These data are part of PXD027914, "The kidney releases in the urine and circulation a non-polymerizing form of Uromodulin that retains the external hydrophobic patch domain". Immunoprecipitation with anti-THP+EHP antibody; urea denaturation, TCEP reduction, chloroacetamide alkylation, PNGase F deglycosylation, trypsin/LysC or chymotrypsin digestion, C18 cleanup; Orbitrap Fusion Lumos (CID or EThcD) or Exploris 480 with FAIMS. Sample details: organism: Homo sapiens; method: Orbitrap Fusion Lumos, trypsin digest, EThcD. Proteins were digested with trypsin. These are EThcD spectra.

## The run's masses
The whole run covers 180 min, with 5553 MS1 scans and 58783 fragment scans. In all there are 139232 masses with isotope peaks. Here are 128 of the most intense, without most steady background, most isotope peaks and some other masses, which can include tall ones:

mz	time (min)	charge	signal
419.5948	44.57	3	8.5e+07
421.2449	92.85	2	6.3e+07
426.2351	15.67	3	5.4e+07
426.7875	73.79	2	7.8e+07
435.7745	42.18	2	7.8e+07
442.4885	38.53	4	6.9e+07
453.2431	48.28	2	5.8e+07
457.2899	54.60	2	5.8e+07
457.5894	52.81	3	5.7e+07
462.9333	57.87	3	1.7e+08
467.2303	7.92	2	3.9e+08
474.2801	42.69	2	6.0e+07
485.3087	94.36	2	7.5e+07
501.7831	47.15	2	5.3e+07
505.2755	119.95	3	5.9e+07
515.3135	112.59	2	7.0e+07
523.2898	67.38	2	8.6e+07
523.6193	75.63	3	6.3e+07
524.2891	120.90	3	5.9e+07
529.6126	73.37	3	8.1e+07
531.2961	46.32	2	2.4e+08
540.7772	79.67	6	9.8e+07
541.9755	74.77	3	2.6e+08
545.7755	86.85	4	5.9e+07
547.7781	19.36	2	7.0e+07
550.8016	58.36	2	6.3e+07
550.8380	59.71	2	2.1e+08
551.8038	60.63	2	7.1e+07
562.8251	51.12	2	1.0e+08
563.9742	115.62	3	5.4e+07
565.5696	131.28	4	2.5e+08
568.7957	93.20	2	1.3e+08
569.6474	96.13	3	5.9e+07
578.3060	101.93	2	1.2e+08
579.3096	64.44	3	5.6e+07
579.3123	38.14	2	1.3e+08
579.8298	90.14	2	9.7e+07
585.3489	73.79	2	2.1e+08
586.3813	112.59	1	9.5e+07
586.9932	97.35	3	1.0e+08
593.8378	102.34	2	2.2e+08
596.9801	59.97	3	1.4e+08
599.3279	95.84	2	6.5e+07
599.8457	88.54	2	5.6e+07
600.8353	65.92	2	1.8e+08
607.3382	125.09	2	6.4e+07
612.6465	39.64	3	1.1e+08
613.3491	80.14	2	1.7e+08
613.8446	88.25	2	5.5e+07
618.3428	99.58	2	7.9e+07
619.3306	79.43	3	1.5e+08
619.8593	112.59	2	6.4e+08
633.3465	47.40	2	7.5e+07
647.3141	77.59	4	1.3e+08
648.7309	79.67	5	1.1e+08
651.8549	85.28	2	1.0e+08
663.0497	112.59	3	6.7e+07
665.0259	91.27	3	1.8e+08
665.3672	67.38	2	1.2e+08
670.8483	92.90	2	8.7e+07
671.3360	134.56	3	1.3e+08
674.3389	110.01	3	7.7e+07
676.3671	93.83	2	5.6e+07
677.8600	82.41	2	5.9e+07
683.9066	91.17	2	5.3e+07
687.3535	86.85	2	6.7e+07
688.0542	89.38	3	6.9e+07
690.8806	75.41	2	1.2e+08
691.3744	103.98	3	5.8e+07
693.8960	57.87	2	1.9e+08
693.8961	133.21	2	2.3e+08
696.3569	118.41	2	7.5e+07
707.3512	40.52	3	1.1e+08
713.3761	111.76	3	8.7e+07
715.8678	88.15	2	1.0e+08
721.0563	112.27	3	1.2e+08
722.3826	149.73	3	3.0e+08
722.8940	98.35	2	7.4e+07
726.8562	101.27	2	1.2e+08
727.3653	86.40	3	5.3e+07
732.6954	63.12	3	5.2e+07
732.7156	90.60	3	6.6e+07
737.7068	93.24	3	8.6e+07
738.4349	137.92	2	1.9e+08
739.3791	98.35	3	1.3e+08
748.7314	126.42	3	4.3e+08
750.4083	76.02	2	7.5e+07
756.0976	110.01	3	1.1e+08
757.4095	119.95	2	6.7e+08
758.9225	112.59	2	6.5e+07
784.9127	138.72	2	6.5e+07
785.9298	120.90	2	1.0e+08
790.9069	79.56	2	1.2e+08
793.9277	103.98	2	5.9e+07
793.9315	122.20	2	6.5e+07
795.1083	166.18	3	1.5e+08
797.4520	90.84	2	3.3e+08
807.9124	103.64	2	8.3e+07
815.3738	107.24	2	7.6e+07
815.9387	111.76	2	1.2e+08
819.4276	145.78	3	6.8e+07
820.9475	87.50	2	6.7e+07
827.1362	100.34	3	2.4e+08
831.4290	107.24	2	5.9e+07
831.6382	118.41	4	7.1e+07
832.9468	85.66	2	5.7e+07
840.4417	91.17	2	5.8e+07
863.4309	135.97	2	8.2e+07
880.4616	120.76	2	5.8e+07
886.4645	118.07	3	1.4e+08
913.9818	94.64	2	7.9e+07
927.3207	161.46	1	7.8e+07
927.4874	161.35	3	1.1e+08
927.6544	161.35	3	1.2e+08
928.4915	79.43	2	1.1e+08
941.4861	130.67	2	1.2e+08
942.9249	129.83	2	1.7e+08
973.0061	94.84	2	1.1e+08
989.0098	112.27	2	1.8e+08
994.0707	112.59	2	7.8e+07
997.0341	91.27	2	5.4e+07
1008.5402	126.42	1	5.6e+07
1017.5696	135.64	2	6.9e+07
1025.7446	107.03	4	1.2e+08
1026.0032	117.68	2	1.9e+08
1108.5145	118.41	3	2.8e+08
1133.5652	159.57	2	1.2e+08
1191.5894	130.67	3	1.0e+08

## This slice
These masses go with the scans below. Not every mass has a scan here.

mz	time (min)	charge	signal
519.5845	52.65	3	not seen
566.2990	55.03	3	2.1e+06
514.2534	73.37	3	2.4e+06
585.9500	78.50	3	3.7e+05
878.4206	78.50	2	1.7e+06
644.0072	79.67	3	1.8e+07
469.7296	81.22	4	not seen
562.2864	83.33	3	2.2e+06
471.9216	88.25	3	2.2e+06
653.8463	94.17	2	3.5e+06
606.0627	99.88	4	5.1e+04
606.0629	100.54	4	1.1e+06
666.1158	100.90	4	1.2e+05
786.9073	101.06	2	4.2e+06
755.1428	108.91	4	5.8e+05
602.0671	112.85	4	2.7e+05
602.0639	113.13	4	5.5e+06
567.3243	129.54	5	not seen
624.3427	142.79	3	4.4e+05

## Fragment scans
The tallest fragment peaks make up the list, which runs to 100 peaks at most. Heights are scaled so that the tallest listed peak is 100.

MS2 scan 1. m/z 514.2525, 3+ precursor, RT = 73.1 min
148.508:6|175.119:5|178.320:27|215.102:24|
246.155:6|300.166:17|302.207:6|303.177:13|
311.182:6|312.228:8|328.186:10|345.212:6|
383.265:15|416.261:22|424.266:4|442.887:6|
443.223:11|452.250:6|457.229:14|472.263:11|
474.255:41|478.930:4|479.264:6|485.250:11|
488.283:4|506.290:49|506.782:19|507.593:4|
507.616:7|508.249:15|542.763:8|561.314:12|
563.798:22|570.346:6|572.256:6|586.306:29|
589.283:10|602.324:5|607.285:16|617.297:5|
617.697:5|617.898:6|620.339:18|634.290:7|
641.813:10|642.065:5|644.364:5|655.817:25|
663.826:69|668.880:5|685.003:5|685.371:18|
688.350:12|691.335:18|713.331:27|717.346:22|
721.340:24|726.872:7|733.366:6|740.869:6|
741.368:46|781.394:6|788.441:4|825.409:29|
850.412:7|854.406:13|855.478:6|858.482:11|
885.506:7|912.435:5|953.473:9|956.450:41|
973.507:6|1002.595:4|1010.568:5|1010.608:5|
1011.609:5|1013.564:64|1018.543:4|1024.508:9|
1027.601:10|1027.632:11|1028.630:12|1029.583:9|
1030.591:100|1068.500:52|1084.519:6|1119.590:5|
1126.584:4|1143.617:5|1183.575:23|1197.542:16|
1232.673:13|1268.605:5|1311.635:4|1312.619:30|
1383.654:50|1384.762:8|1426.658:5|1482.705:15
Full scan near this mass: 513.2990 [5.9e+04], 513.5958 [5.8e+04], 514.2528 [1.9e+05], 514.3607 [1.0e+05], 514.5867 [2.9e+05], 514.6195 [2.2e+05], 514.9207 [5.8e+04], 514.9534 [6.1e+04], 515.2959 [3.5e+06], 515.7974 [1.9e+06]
Marked peaks: 175.119: y1, 246.155: y2, 488.283: y4, 602.324: y5, 733.366: y6, 485.250: y8(2+), 1084.519: y9, 542.763: y9(2+), 607.285: y10(2+), 663.826: y11(2+), 442.887: y11(3+), 721.340: y12(2+), 472.263: z4, 586.306: z5, 717.346: z6, 854.406: z7, 953.473: z8, 1068.500: z9, 1197.542: z10, 655.817: z11(2+), 713.331: z12(2+), 215.102: b2, 328.186: b3, 457.229: b4, 572.256: b5, 345.212: c3, 474.255: c4, 589.283: c5, 688.350: c6, 825.409: c7, 956.450: c8, 1183.575: c10, 1312.619: c11, 1383.654: c12, 1311.635: z11+H, 1426.658: z12+H, 508.249: precursor-H2O(3+)
Peptide candidates: {"VDLEDVHMNIEAR": "secure"}

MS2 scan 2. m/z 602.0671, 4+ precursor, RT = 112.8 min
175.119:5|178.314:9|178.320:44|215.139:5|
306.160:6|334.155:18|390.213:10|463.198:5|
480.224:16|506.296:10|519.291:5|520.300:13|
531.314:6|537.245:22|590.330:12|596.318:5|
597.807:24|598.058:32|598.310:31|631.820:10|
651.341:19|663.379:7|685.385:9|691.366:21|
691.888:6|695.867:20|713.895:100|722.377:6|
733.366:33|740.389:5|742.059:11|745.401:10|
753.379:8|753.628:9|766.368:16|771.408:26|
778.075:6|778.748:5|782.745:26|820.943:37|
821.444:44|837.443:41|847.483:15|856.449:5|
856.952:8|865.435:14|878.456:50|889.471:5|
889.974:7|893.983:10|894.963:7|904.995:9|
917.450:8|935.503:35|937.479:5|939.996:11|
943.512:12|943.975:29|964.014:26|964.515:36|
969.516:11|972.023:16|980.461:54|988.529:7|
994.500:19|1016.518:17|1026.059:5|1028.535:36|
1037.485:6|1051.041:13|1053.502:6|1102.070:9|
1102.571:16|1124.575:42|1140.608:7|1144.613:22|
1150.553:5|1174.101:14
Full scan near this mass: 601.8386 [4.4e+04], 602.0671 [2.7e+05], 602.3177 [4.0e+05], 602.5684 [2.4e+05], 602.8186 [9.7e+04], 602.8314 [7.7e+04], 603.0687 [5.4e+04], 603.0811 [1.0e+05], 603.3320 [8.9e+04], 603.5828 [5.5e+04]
Marked peaks: 175.119: y1, 1053.502: y9, 1150.553: y10, 893.983: y16(2+), 596.318: y16(3+), 943.512: y17(2+), 972.023: y18(2+), 691.366: y19(3+), 740.389: y20(3+), 520.300: z4, 651.341: z5, 766.368: z6, 865.435: z7, 980.461: z8, 1037.485: z9, 631.820: z11(2+), 695.867: z12(2+), 745.401: z13(2+), 837.443: z15(2+), 935.503: z17(2+), 964.014: z18(2+), 1028.535: z19(2+), 1102.070: z20(2+), 334.155: b2, 463.198: b3, 480.224: c3, 537.245: c4, 733.366: c6, 917.450: c8, 1016.518: c9, 1144.613: c10, 685.385: c12(2+), 713.895: c13(2+), 771.408: c14(2+), 820.943: c15(2+), 878.456: c16(2+), 943.975: c17(2+), 994.500: c18(2+), 1051.041: c19(2+), 1124.575: c20(2+), 519.291: y4-NH3, 306.160: a2, 597.807: precursor-NH3(4+), 215.139: int. TI, 598.058: precursor-NH3(4+) iso1, 598.310: precursor-NH3(4+) iso2, 821.444: c15(2+) iso1, 964.515: z18(2+) iso1, 1102.571: z20(2+) iso1
Peptide candidates: {"WFEGVPSPVKKPGDVDMTIFR": "probable"}

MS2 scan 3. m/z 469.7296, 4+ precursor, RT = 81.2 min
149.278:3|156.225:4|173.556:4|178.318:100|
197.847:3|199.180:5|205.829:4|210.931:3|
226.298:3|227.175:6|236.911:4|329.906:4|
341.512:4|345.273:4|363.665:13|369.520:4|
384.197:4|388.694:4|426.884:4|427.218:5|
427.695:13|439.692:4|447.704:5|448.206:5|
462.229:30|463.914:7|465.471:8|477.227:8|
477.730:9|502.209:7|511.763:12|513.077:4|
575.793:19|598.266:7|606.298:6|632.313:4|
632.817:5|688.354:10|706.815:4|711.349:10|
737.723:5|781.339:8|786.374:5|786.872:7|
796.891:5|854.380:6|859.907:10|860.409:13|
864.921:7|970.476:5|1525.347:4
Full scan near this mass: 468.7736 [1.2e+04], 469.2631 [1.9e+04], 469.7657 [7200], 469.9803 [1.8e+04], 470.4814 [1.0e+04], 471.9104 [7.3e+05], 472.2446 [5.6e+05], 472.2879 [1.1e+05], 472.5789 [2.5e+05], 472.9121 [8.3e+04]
Marked peaks: 388.694: y6(2+), 462.229: y7(2+), 511.763: y8(2+), 341.512: y8(3+), 575.793: y9(2+), 384.197: y9(3+), 426.884: y10(3+), 688.354: z11(2+), 864.921: z14(2+), 598.266: b5, 363.665: b6(2+), 854.380: b7, 427.695: b7(2+), 477.227: b8(2+), 502.209: c4, 970.476: c8, 786.374: c13(2+), 859.907: c14(2+), 465.471: precursor-NH3(4+), 427.218: y10(3+) iso1, 477.730: b8(2+) iso1, 786.872: c13(2+) iso1, 860.409: c14(2+) iso1
Peptide candidates: {"MHDTLQQVFGYPHFR": "secure"}

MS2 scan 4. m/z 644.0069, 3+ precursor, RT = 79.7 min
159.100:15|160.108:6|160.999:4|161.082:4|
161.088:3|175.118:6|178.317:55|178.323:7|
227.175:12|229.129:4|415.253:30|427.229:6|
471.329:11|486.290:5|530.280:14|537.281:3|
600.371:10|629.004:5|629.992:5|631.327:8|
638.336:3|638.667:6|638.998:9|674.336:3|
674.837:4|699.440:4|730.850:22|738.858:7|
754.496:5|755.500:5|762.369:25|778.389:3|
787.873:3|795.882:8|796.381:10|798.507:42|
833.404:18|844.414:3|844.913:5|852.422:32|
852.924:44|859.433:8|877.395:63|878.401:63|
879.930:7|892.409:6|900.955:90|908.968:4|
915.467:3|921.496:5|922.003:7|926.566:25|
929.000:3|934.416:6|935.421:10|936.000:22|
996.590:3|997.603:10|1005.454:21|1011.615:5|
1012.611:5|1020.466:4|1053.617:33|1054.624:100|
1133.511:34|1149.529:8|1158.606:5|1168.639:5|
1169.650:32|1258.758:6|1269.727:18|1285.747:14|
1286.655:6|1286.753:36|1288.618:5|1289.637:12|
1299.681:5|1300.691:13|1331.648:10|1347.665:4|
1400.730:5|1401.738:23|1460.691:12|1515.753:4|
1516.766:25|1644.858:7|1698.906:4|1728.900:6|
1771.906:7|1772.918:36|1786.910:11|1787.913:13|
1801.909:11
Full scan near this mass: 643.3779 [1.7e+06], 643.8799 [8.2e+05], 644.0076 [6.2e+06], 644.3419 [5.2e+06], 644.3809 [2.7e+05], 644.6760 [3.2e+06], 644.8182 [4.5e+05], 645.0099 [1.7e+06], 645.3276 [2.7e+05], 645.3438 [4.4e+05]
Marked peaks: 175.118: y1, 778.389: y6, 1149.529: y10, 1347.665: y12, 674.336: y12(2+), 738.858: y13(2+), 795.882: y14(2+), 852.422: y15(2+), 908.968: y16(2+), 159.100: z1, 415.253: z3, 530.280: z4, 631.327: z5, 762.369: z6, 877.395: z7, 934.416: z8, 1005.454: z9, 1133.511: z10, 1331.648: z12, 1460.691: z13, 730.850: z13(2+), 787.873: z14(2+), 844.414: z15(2+), 900.955: z16(2+), 227.175: b2, 471.329: c4, 600.371: c5, 699.440: c6, 798.507: c7, 926.566: c8, 997.603: c9, 1054.624: c10, 1169.650: c11, 1300.691: c12, 1401.738: c13, 1516.766: c14, 1644.858: c15, 1772.918: c16, 878.401: z7+H, 935.421: z8+H, 1801.909: z16+H, 996.590: c9-H, 1053.617: c10-H, 1168.639: c11-H, 1299.681: c12-H, 1400.730: c13-H, 1515.753: c14-H, 1771.906: c16-H, 638.336: precursor-NH3(3+), 638.667: precursor-NH3(3+) iso1, 638.998: precursor-NH3(3+) iso2, 674.837: y12(2+) iso1, 796.381: y14(2+) iso1, 844.913: z15(2+) iso1, 852.924: y15(2+) iso1
Peptide candidates: {"ILLNEVVQAGDMTDKQR": "secure"}

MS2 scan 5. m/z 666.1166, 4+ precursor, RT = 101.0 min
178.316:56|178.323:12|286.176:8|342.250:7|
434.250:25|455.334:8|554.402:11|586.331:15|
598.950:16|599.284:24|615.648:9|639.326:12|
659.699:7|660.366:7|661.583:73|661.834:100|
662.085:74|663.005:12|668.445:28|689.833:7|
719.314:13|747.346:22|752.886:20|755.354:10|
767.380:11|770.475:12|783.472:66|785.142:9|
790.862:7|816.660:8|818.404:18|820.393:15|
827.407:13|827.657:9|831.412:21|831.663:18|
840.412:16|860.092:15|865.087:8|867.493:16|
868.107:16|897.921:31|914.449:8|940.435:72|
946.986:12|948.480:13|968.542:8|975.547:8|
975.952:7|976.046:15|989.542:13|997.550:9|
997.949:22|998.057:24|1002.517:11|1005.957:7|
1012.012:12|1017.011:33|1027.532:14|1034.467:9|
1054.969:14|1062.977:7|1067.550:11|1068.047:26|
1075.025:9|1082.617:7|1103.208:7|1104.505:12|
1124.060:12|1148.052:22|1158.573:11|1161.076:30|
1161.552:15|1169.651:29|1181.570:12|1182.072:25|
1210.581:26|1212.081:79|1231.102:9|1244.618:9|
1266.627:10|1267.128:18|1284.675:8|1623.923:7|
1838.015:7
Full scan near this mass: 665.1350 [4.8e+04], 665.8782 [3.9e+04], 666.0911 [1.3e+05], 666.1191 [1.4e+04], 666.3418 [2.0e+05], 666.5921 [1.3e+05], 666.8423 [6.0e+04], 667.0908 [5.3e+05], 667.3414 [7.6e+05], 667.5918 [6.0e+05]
Marked peaks: no ion series assigned
Peptide candidates: no reliable match

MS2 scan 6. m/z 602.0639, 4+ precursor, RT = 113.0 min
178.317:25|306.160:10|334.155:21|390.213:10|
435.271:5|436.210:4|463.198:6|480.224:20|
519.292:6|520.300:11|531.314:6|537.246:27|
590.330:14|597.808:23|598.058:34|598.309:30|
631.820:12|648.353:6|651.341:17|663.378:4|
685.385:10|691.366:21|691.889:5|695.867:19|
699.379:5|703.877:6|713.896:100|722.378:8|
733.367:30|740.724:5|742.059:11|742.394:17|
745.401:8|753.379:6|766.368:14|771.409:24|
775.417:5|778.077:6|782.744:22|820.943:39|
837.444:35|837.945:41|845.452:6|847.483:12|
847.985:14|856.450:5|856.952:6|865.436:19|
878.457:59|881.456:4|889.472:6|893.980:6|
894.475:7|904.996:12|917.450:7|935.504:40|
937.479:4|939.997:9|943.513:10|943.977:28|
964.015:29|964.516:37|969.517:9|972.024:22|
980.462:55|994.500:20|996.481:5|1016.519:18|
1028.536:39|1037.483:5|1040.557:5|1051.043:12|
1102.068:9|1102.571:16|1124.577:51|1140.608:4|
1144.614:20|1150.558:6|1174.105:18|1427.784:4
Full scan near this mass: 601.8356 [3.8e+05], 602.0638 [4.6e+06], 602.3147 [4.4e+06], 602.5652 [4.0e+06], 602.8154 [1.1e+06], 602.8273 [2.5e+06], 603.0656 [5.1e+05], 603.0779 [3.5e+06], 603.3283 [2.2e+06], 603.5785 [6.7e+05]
The same precursor as scan 2 and at about the same time. The peaks in common include scan 2's z11(2+), z12(2+), z13(2+), z15(2+), z17(2+), z18(2+), z19(2+) and z20(2+).
Marked peaks: 435.271: y3, 881.456: y7, 996.481: y8, 1150.558: y10, 703.877: y12(2+), 845.452: y15(2+), 893.980: y16(2+), 943.513: y17(2+), 972.024: y18(2+), 648.353: y18(3+), 691.366: y19(3+), 520.300: z4, 651.341: z5, 766.368: z6, 865.436: z7, 980.462: z8, 1037.483: z9, 631.820: z11(2+), 695.867: z12(2+), 745.401: z13(2+), 837.444: z15(2+), 935.504: z17(2+), 964.015: z18(2+), 1028.536: z19(2+), 1102.068: z20(2+), 334.155: b2, 463.198: b3, 480.224: c3, 537.246: c4, 733.367: c6, 917.450: c8, 1016.519: c9, 1144.614: c10, 685.385: c12(2+), 713.896: c13(2+), 771.409: c14(2+), 820.943: c15(2+), 878.457: c16(2+), 943.977: c17(2+), 994.500: c18(2+), 1051.043: c19(2+), 1124.577: c20(2+), 519.292: y4-NH3, 306.160: a2, 597.808: precursor-NH3(4+), 598.058: precursor-NH3(4+) iso1, 598.309: precursor-NH3(4+) iso2, 837.945: z15(2+) iso1, 894.475: y16(2+) iso1, 964.516: z18(2+) iso1, 1102.571: z20(2+) iso1
Peptide candidates: {"WFEGVPSPVKKPGDVDMTIFR": "secure"}

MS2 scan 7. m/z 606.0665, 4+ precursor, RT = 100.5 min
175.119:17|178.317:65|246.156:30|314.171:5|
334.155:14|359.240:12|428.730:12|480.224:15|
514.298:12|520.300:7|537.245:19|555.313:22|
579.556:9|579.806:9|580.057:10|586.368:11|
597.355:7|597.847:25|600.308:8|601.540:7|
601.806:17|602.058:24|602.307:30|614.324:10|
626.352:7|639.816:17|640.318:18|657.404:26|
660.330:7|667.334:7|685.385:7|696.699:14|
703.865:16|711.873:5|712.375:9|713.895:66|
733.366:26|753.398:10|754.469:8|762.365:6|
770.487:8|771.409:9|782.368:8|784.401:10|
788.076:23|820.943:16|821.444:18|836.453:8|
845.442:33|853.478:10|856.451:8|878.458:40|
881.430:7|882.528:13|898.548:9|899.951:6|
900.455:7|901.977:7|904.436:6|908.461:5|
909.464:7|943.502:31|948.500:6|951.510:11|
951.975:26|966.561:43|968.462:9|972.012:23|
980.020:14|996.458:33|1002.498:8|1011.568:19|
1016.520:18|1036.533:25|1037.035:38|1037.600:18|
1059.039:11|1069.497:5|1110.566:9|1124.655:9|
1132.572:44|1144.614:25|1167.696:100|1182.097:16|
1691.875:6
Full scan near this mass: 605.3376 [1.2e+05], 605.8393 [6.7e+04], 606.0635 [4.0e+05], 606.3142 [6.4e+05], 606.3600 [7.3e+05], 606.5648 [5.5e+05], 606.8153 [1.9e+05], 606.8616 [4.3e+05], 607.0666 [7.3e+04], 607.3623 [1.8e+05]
Against scan 2, the neutral mass is about 16.00 Da heavier. Shared peaks include scan 2's c10, c12(2+), c13(2+), c14(2+), c15(2+), c16(2+), y1 and z4. Shifted by that mass, divided by the ion's charge: that scan's c17(2+) to 951.975, c18(2+) to 1002.498, c19(2+) to 1059.039, c20(2+) to 1132.572, y9 to 1069.497.
Marked peaks: 175.119: y1, 1069.497: y9, 711.873: y12(2+), 901.977: y16(2+), 951.510: y17(2+), 980.020: y18(2+), 696.699: y19(3+), 520.300: z4, 667.334: z5, 782.368: z6, 881.430: z7, 996.458: z8, 639.816: z11(2+), 703.865: z12(2+), 753.398: z13(2+), 845.442: z15(2+), 943.502: z17(2+), 972.012: z18(2+), 1036.533: z19(2+), 334.155: b2, 480.224: c3, 537.245: c4, 733.366: c6, 1016.520: c9, 1144.614: c10, 685.385: c12(2+), 713.895: c13(2+), 771.409: c14(2+), 820.943: c15(2+), 878.458: c16(2+), 951.975: c17(2+), 1002.498: c18(2+), 1059.039: c19(2+), 1132.572: c20(2+), 1110.566: b10-NH3, 601.806: precursor-NH3(4+), 602.058: precursor-NH3(4+) iso1, 602.307: precursor-NH3(4+) iso2, 640.318: z11(2+) iso1, 821.444: c15(2+) iso1, 1037.035: z19(2+) iso1
Peptide candidates: {"WFEGVPSPVKKPGDVDM[Oxidation]TIFR": "probable"}
Probably mixed in: ALEQIANLIAR/2 at m/z 606.36, with 246.156: y2, 314.171: b3, 359.240: y3, 555.313: b5, 586.368: y5, 626.352: b6, 657.404: y6, 770.487: y7, 853.478: b8, 898.548: y8, 966.561: b9, 1037.600: b10

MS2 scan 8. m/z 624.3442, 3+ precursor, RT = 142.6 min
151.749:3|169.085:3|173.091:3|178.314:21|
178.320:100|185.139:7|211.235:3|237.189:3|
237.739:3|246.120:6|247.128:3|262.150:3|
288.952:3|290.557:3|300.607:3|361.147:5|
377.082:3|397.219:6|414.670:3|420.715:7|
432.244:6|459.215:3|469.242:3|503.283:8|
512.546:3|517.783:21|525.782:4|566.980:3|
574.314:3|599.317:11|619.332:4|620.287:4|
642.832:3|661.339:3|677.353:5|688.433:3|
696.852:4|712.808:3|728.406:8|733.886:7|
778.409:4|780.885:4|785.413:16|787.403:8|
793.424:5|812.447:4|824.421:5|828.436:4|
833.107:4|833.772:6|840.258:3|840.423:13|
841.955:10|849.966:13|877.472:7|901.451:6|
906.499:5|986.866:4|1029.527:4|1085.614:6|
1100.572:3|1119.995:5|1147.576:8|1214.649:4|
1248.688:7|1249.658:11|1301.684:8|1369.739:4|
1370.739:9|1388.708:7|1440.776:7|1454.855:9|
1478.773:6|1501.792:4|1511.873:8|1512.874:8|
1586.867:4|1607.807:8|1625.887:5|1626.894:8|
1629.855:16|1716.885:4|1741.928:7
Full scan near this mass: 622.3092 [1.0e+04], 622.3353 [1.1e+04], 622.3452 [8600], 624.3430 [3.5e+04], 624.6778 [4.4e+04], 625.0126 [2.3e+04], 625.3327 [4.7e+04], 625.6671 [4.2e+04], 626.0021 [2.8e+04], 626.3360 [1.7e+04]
Marked peaks: 793.424: y16(2+), 849.966: y17(2+), 566.980: y17(3+), 246.120: z2, 361.147: z3, 787.403: z8, 1029.527: z10, 1100.572: z11, 1369.739: z14, 1440.776: z15, 785.413: z16(2+), 841.955: z17(2+), 877.472: z18(2+), 173.091: b2, 432.244: c4, 503.283: c5, 574.314: c6, 1085.614: c11, 1454.855: c15, 1511.873: c16, 1626.894: c17, 1741.928: c18, 247.128: z2+H, 1370.739: z14+H, 1625.887: c17-H, 1512.874: c16 iso1
Peptide candidates: {"TAIEAAVVALEAAVKGDDK": "secure"}

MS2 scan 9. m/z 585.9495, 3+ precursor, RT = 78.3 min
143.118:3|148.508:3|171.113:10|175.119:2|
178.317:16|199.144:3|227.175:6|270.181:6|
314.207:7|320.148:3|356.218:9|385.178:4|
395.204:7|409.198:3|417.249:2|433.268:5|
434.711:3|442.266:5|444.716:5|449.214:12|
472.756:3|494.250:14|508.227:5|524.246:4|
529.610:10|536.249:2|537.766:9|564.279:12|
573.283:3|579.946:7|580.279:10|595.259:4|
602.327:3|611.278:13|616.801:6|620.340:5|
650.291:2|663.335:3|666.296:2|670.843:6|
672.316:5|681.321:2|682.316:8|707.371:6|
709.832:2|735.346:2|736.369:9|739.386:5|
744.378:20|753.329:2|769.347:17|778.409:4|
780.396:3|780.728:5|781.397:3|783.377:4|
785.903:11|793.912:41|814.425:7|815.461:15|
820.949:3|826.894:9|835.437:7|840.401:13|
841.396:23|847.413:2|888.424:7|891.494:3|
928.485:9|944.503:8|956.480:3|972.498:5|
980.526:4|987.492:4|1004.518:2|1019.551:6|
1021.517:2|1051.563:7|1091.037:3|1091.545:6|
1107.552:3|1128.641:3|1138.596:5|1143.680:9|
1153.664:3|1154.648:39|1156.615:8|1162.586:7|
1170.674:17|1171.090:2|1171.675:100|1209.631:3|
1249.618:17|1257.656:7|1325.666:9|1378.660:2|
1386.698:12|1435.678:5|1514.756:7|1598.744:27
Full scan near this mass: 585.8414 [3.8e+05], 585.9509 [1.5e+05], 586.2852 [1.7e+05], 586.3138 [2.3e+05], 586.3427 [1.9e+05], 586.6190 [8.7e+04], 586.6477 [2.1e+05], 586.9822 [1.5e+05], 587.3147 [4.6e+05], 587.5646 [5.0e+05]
Marked peaks: 175.119: y1, 395.204: y3, 524.246: y4, 611.278: y5, 682.316: y6, 769.347: y7, 385.178: y7(2+), 434.711: y8(2+), 508.227: z4, 595.259: z5, 666.296: z6, 753.329: z7, 1107.552: z11, 783.377: z15(2+), 826.894: z16(2+), 888.424: b9, 987.492: b10, 536.249: c5, 650.291: c6, 1004.518: c10, 1091.545: c11, 1162.586: c12, 1249.618: c13, 1378.660: c14, 1435.678: c15, 1598.744: c16, 579.946: precursor-H2O(3+), 580.279: precursor-H2O(3+) iso1
Peptide candidates: {"SSIAC[Carbamidomethyl]NLAAVSASEGYR": "secure"}

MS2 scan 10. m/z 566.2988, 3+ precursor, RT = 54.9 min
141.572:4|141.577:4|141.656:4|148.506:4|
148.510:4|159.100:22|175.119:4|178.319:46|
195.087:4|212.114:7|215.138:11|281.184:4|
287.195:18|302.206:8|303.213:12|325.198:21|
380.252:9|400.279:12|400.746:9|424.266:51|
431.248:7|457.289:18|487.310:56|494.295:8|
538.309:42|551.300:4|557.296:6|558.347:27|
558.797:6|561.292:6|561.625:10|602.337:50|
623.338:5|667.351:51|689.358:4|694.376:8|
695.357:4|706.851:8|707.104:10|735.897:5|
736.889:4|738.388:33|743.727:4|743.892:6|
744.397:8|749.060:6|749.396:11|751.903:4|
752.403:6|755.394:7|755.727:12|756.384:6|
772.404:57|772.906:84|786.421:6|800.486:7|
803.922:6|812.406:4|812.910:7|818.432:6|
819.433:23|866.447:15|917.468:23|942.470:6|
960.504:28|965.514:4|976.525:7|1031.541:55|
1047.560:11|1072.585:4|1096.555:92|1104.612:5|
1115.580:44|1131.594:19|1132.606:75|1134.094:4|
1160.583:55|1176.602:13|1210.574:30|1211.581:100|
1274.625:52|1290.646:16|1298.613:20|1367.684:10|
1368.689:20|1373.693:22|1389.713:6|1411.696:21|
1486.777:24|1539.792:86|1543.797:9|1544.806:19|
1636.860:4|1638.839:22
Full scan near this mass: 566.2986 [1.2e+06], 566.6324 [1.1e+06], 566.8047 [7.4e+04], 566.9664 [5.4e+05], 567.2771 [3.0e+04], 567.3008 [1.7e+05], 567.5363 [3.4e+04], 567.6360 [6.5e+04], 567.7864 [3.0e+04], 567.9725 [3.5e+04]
Marked peaks: 175.119: y1, 303.213: y2, 751.903: y13(2+), 159.100: z1, 287.195: z2, 400.279: z3, 487.310: z4, 1486.777: z13, 743.892: z13(2+), 1543.797: z14, 772.404: z14(2+), 195.087: b2, 212.114: c2, 1211.581: c11, 1298.613: c12, 1411.696: c13, 1539.792: c14, 1544.806: z14+H, 1210.574: c11-H, 744.397: z13(2+) iso1, 752.403: y13(2+) iso1, 772.906: z14(2+) iso1
Peptide candidates: {"HGVVNEAQVMESLKR": "probable"}

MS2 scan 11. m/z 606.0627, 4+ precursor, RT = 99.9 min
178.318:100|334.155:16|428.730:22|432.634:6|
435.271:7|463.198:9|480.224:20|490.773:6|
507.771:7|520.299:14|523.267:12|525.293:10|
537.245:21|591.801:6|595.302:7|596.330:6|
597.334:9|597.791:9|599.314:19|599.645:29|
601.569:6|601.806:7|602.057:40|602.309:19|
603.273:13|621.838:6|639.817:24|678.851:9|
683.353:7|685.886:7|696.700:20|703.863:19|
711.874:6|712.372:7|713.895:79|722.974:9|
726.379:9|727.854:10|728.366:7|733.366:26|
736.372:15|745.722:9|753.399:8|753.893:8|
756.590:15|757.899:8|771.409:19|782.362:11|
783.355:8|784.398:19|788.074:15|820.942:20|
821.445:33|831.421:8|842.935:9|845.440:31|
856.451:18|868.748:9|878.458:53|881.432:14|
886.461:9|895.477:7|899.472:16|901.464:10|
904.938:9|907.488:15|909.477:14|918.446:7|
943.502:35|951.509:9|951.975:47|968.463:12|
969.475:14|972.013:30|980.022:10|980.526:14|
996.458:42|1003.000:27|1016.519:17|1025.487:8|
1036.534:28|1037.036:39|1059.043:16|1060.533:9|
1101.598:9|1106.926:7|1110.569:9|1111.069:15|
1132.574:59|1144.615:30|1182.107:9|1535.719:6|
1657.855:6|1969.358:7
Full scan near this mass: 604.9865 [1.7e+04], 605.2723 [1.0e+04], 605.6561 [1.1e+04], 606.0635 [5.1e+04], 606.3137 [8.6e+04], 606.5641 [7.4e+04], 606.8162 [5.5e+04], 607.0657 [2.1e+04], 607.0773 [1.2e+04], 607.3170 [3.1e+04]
The same precursor as scan 7. Shared peaks include that scan's z8, z11(2+), z12(2+), z13(2+), z15(2+), z17(2+), z18(2+) and z19(2+).
Marked peaks: 435.271: y3, 683.353: y5, 711.874: y12(2+), 951.509: y17(2+), 980.022: y18(2+), 696.700: y19(3+), 745.722: y20(3+), 520.299: z4, 782.362: z6, 881.432: z7, 996.458: z8, 639.817: z11(2+), 703.863: z12(2+), 753.399: z13(2+), 845.440: z15(2+), 943.502: z17(2+), 972.013: z18(2+), 1036.534: z19(2+), 334.155: b2, 463.198: b3, 480.224: c3, 537.245: c4, 733.366: c6, 1016.519: c9, 1144.615: c10, 713.895: c13(2+), 771.409: c14(2+), 820.942: c15(2+), 878.458: c16(2+), 951.975: c17(2+), 1059.043: c19(2+), 1132.574: c20(2+), 1110.569: b10-NH3, 753.893: b14-H2O(2+), 601.806: precursor-NH3(4+), 712.372: y12(2+) iso1, 821.445: c15(2+) iso1, 980.526: y18(2+) iso1, 1037.036: z19(2+) iso1
Peptide candidates: {"WFEGVPSPVKKPGDVDM[Oxidation]TIFR": "secure"}

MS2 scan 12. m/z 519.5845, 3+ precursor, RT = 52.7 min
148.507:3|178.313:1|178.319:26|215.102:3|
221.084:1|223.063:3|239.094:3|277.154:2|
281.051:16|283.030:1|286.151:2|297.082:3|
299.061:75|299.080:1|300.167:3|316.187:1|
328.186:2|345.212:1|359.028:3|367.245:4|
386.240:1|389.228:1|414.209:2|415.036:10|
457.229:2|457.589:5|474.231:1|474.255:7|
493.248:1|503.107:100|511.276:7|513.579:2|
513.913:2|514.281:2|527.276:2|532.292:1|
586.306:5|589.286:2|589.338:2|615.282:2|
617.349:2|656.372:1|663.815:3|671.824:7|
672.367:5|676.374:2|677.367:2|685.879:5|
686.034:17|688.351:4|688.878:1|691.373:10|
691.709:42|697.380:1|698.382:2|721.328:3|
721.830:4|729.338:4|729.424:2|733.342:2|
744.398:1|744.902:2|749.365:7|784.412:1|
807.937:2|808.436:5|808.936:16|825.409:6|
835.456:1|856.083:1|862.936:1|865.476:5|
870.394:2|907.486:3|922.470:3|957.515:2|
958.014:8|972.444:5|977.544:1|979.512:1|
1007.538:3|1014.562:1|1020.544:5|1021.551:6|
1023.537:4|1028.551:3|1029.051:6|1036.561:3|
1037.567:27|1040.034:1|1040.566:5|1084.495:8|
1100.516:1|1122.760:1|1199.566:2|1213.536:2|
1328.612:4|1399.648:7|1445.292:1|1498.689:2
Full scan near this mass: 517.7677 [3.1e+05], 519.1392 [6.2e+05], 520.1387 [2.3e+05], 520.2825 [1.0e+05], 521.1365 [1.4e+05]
Compared with scan 1, the neutral mass is about 16.00 Da heavier. Recurring here: that scan's b3, b4, c3, c4, c5, c6, c7 and z5. Moved by the same mass: that scan's c8 to 972.444, c10 to 1199.566, c11 to 1328.612, c12 to 1399.648, y6 to 749.365.
Marked peaks: 749.365: y6, 493.248: y8(2+), 1100.516: y9, 615.282: y10(2+), 671.824: y11(2+), 729.338: y12(2+), 586.306: z5, 733.342: z6, 870.394: z7, 1084.495: z9, 1213.536: z10, 663.815: z11(2+), 721.328: z12(2+), 215.102: b2, 328.186: b3, 457.229: b4, 345.212: c3, 474.255: c4, 589.286: c5, 688.351: c6, 825.409: c7, 972.444: c8, 1199.566: c10, 1328.612: c11, 1399.648: c12, 513.579: precursor-H2O(3+), 513.913: precursor-NH3(3+), 721.830: z12(2+) iso1
Peptide candidates: {"VDLEDVHM[Oxidation]NIEAR": "secure"}

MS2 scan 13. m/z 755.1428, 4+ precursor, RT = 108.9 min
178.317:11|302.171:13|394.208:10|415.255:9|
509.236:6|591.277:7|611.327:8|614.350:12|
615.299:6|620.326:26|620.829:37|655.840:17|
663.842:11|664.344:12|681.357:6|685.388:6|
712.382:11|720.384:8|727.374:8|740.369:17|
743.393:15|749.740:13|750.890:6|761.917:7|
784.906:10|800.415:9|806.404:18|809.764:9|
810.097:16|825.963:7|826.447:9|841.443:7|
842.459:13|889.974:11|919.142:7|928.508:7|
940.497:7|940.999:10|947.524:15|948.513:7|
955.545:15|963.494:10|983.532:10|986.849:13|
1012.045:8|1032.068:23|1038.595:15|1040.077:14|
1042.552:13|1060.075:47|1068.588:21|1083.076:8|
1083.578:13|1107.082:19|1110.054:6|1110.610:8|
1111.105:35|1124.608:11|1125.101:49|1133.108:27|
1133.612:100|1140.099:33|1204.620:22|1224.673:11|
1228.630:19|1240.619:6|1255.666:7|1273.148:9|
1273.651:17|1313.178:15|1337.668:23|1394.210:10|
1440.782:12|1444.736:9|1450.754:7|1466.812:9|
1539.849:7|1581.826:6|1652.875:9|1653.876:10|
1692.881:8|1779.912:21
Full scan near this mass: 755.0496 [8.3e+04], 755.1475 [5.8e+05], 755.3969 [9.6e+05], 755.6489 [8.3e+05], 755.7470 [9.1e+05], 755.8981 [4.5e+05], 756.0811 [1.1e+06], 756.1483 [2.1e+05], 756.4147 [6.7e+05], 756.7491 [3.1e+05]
Marked peaks: 1255.666: y11, 841.443: y15(2+), 948.513: y17(2+), 809.764: y22(3+), 919.142: y25(3+), 611.327: z5, 740.369: z6, 620.326: z11(2+), 663.842: z12(2+), 720.384: z13(2+), 784.906: z14(2+), 889.974: z16(2+), 940.497: z17(2+), 1107.082: z20(2+), 1313.178: z24(2+), 591.277: b5, 394.208: c3, 509.236: c4, 806.404: c7, 1240.619: c11, 1450.754: c13, 1692.881: c15, 1779.912: c16, 1083.076: c20(2+), 1140.099: c21(2+), 1204.620: c22(2+), 1273.148: c23(2+), 1337.668: c24(2+), 1394.210: c25(2+), 1444.736: c26(2+), 963.494: c26(3+), 750.890: precursor-NH3(4+), 620.829: z11(2+) iso1, 664.344: z12(2+) iso1, 810.097: y22(3+) iso1, 940.999: z17(2+) iso1, 1083.578: c20(2+) iso1, 1273.651: c23(2+) iso1
Peptide candidates: {"YVNDVPTGIYTIPEISSIGKNEHELTK": "secure"}
Probably mixed in: EGLPVTADKNWVIVKPEEIQ/3 at m/z 755.74, with 615.299: y5, 743.393: y6, 842.459: y7, 955.545: y8

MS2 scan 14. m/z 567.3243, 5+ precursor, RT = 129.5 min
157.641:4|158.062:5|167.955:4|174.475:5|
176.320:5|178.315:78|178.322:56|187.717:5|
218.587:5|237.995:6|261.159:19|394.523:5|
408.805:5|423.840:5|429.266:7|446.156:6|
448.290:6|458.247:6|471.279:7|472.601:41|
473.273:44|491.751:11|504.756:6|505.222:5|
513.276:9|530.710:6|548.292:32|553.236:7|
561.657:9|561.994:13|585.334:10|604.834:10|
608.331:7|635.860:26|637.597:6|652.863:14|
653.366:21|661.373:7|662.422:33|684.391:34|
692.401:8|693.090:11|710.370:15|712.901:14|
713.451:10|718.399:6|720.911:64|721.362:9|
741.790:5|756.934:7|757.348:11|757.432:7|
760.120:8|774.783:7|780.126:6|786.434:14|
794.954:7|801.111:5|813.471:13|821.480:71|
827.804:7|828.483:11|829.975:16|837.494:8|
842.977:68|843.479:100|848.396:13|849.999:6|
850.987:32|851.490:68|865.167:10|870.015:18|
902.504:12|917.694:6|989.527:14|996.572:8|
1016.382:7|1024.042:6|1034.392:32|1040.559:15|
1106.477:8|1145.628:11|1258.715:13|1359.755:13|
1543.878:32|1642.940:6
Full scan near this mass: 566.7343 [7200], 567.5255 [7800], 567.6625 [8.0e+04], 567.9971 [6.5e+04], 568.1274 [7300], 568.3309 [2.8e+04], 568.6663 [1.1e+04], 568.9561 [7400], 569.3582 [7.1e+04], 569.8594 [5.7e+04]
Marked peaks: 472.601: y14(3+), 821.480: y16(2+), 429.266: z8(2+), 756.934: z15(2+), 813.471: z16(2+), 870.015: z17(2+), 693.090: z20(3+), 652.863: b12(2+), 473.273: b13(3+), 786.434: b15(2+), 513.276: c5, 757.348: c7, 491.751: c9(2+), 548.292: c10(2+), 604.834: c11(2+), 661.373: c12(2+), 794.954: c15(2+), 653.366: b12(2+) iso1, 757.432: z15(2+) iso1
Peptide candidates: {"SHLGTDEKPLLIIPGMVASVDIITGKK": "uncertain", "SHLGTDEKPLIIIPGMVASVDIITGKK": "uncertain"}
Mass alone cannot separate the I and L versions.

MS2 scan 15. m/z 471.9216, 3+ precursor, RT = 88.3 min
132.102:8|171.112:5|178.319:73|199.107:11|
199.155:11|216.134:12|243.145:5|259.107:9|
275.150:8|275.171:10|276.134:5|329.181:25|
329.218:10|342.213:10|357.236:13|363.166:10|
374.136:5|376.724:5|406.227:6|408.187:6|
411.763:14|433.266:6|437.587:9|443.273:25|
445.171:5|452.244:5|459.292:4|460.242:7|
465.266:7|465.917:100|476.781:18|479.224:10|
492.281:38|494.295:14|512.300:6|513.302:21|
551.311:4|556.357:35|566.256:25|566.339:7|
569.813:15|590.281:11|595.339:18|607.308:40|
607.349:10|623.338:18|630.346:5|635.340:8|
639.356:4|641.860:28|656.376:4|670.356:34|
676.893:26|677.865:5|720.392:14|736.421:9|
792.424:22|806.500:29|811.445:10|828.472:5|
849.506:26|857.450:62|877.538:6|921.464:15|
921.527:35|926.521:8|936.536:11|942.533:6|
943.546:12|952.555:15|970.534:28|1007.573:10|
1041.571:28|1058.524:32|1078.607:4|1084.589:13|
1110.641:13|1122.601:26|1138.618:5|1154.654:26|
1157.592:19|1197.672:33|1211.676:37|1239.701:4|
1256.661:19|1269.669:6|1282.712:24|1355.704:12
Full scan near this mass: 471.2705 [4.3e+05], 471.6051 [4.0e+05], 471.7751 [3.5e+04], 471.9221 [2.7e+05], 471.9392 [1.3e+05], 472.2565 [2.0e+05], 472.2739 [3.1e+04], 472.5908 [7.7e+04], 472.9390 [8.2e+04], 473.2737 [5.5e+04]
Marked peaks: 639.356: y5, 376.724: y6(2+), 433.266: y7(2+), 952.555: y8, 476.781: y8(2+), 512.300: y9(2+), 1138.618: y10, 569.813: y10(2+), 357.236: z3, 494.295: z4, 623.338: z5, 736.421: z6, 849.506: z7, 936.536: z8, 1007.573: z9, 1122.601: z10, 1269.669: z11, 635.340: z11(2+), 276.134: b2, 408.187: c3, 479.224: c4, 566.256: c5, 792.424: c7, 921.464: c8, 1058.524: c9, 1157.592: c10, 1256.661: c11, 259.107: b2-NH3, 374.136: b3-NH3, 445.171: b4-NH3, 363.166: a3, 465.917: precursor-H2O(3+)
Peptide candidates: {"QFDASIIEHVVR": "secure"}

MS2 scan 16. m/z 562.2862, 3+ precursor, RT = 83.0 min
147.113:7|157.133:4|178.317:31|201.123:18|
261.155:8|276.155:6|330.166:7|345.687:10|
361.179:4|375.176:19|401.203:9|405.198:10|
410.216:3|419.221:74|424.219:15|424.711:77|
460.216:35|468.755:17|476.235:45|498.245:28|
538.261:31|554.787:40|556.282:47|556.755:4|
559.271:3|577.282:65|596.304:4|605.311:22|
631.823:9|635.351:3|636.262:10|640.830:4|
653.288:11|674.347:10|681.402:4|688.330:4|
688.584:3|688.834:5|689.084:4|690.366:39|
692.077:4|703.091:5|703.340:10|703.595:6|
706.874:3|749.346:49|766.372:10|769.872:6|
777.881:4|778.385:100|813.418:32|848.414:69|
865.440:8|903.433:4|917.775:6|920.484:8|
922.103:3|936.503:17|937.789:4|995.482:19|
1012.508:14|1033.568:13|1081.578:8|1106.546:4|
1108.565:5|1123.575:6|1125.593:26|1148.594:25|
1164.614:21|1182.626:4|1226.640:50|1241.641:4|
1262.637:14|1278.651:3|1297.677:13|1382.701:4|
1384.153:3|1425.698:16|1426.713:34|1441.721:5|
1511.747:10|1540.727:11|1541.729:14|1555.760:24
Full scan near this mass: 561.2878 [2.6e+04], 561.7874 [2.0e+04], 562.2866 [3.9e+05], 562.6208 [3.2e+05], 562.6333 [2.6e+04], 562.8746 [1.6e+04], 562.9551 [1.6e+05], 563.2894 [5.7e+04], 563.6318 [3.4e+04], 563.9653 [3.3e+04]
Marked peaks: 147.113: y1, 276.155: y2, 405.198: y3, 476.235: y4, 577.282: y5, 690.366: y6, 345.687: y6(2+), 419.221: y7(2+), 936.503: y8, 468.755: y8(2+), 1164.614: y10, 1278.651: y11, 1441.721: y12, 460.216: z4, 674.347: z6, 920.484: z8, 1033.568: z9, 1148.594: z10, 1262.637: z11, 631.823: z11(2+), 1425.698: z12, 1540.727: z13, 636.262: b5, 749.346: b6, 375.176: b6(2+), 848.414: b7, 424.711: b7(2+), 995.482: b8, 498.245: b8(2+), 1108.565: b9, 554.787: b9(2+), 605.311: b10(2+), 640.830: b11(2+), 769.872: b13(2+), 261.155: c2, 424.219: c3, 538.261: c4, 653.288: c5, 766.372: c6, 865.440: c7, 1012.508: c8, 1125.593: c9, 1226.640: c10, 1297.677: c11, 1426.713: c12, 1555.760: c13, 778.385: c13(2+), 559.271: y5-H2O, 410.216: y7-H2O(2+), 1541.729: z13+H, 596.304: b10-H2O(2+), 556.282: precursor-H2O(3+)
Peptide candidates: {"KDYNDLVFLTAEEK": "secure"}

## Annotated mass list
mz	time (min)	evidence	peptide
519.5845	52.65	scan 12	VDLEDVHM[Oxidation]NIEAR
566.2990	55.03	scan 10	HGVVNEAQVMESLKR
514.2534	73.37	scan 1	VDLEDVHMNIEAR
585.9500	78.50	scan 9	SSIAC[Carbamidomethyl]NLAAVSASEGYR
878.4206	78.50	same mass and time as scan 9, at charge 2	SSIAC[Carbamidomethyl]NLAAVSASEGYR
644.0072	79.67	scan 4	ILLNEVVQAGDMTDKQR
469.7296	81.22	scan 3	MHDTLQQVFGYPHFR
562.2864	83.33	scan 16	KDYNDLVFLTAEEK
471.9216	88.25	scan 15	QFDASIIEHVVR
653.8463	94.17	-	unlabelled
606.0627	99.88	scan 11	WFEGVPSPVKKPGDVDM[Oxidation]TIFR
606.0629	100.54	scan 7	WFEGVPSPVKKPGDVDM[Oxidation]TIFR
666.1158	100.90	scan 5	unlabelled
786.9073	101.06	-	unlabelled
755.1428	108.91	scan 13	YVNDVPTGIYTIPEISSIGKNEHELTK
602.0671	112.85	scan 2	WFEGVPSPVKKPGDVDMTIFR
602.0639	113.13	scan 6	WFEGVPSPVKKPGDVDMTIFR
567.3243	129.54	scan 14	SHLGTDEKPLLIIPGMVASVDIITGKK (I or L uncertain)
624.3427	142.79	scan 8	TAIEAAVVALEAAVKGDDK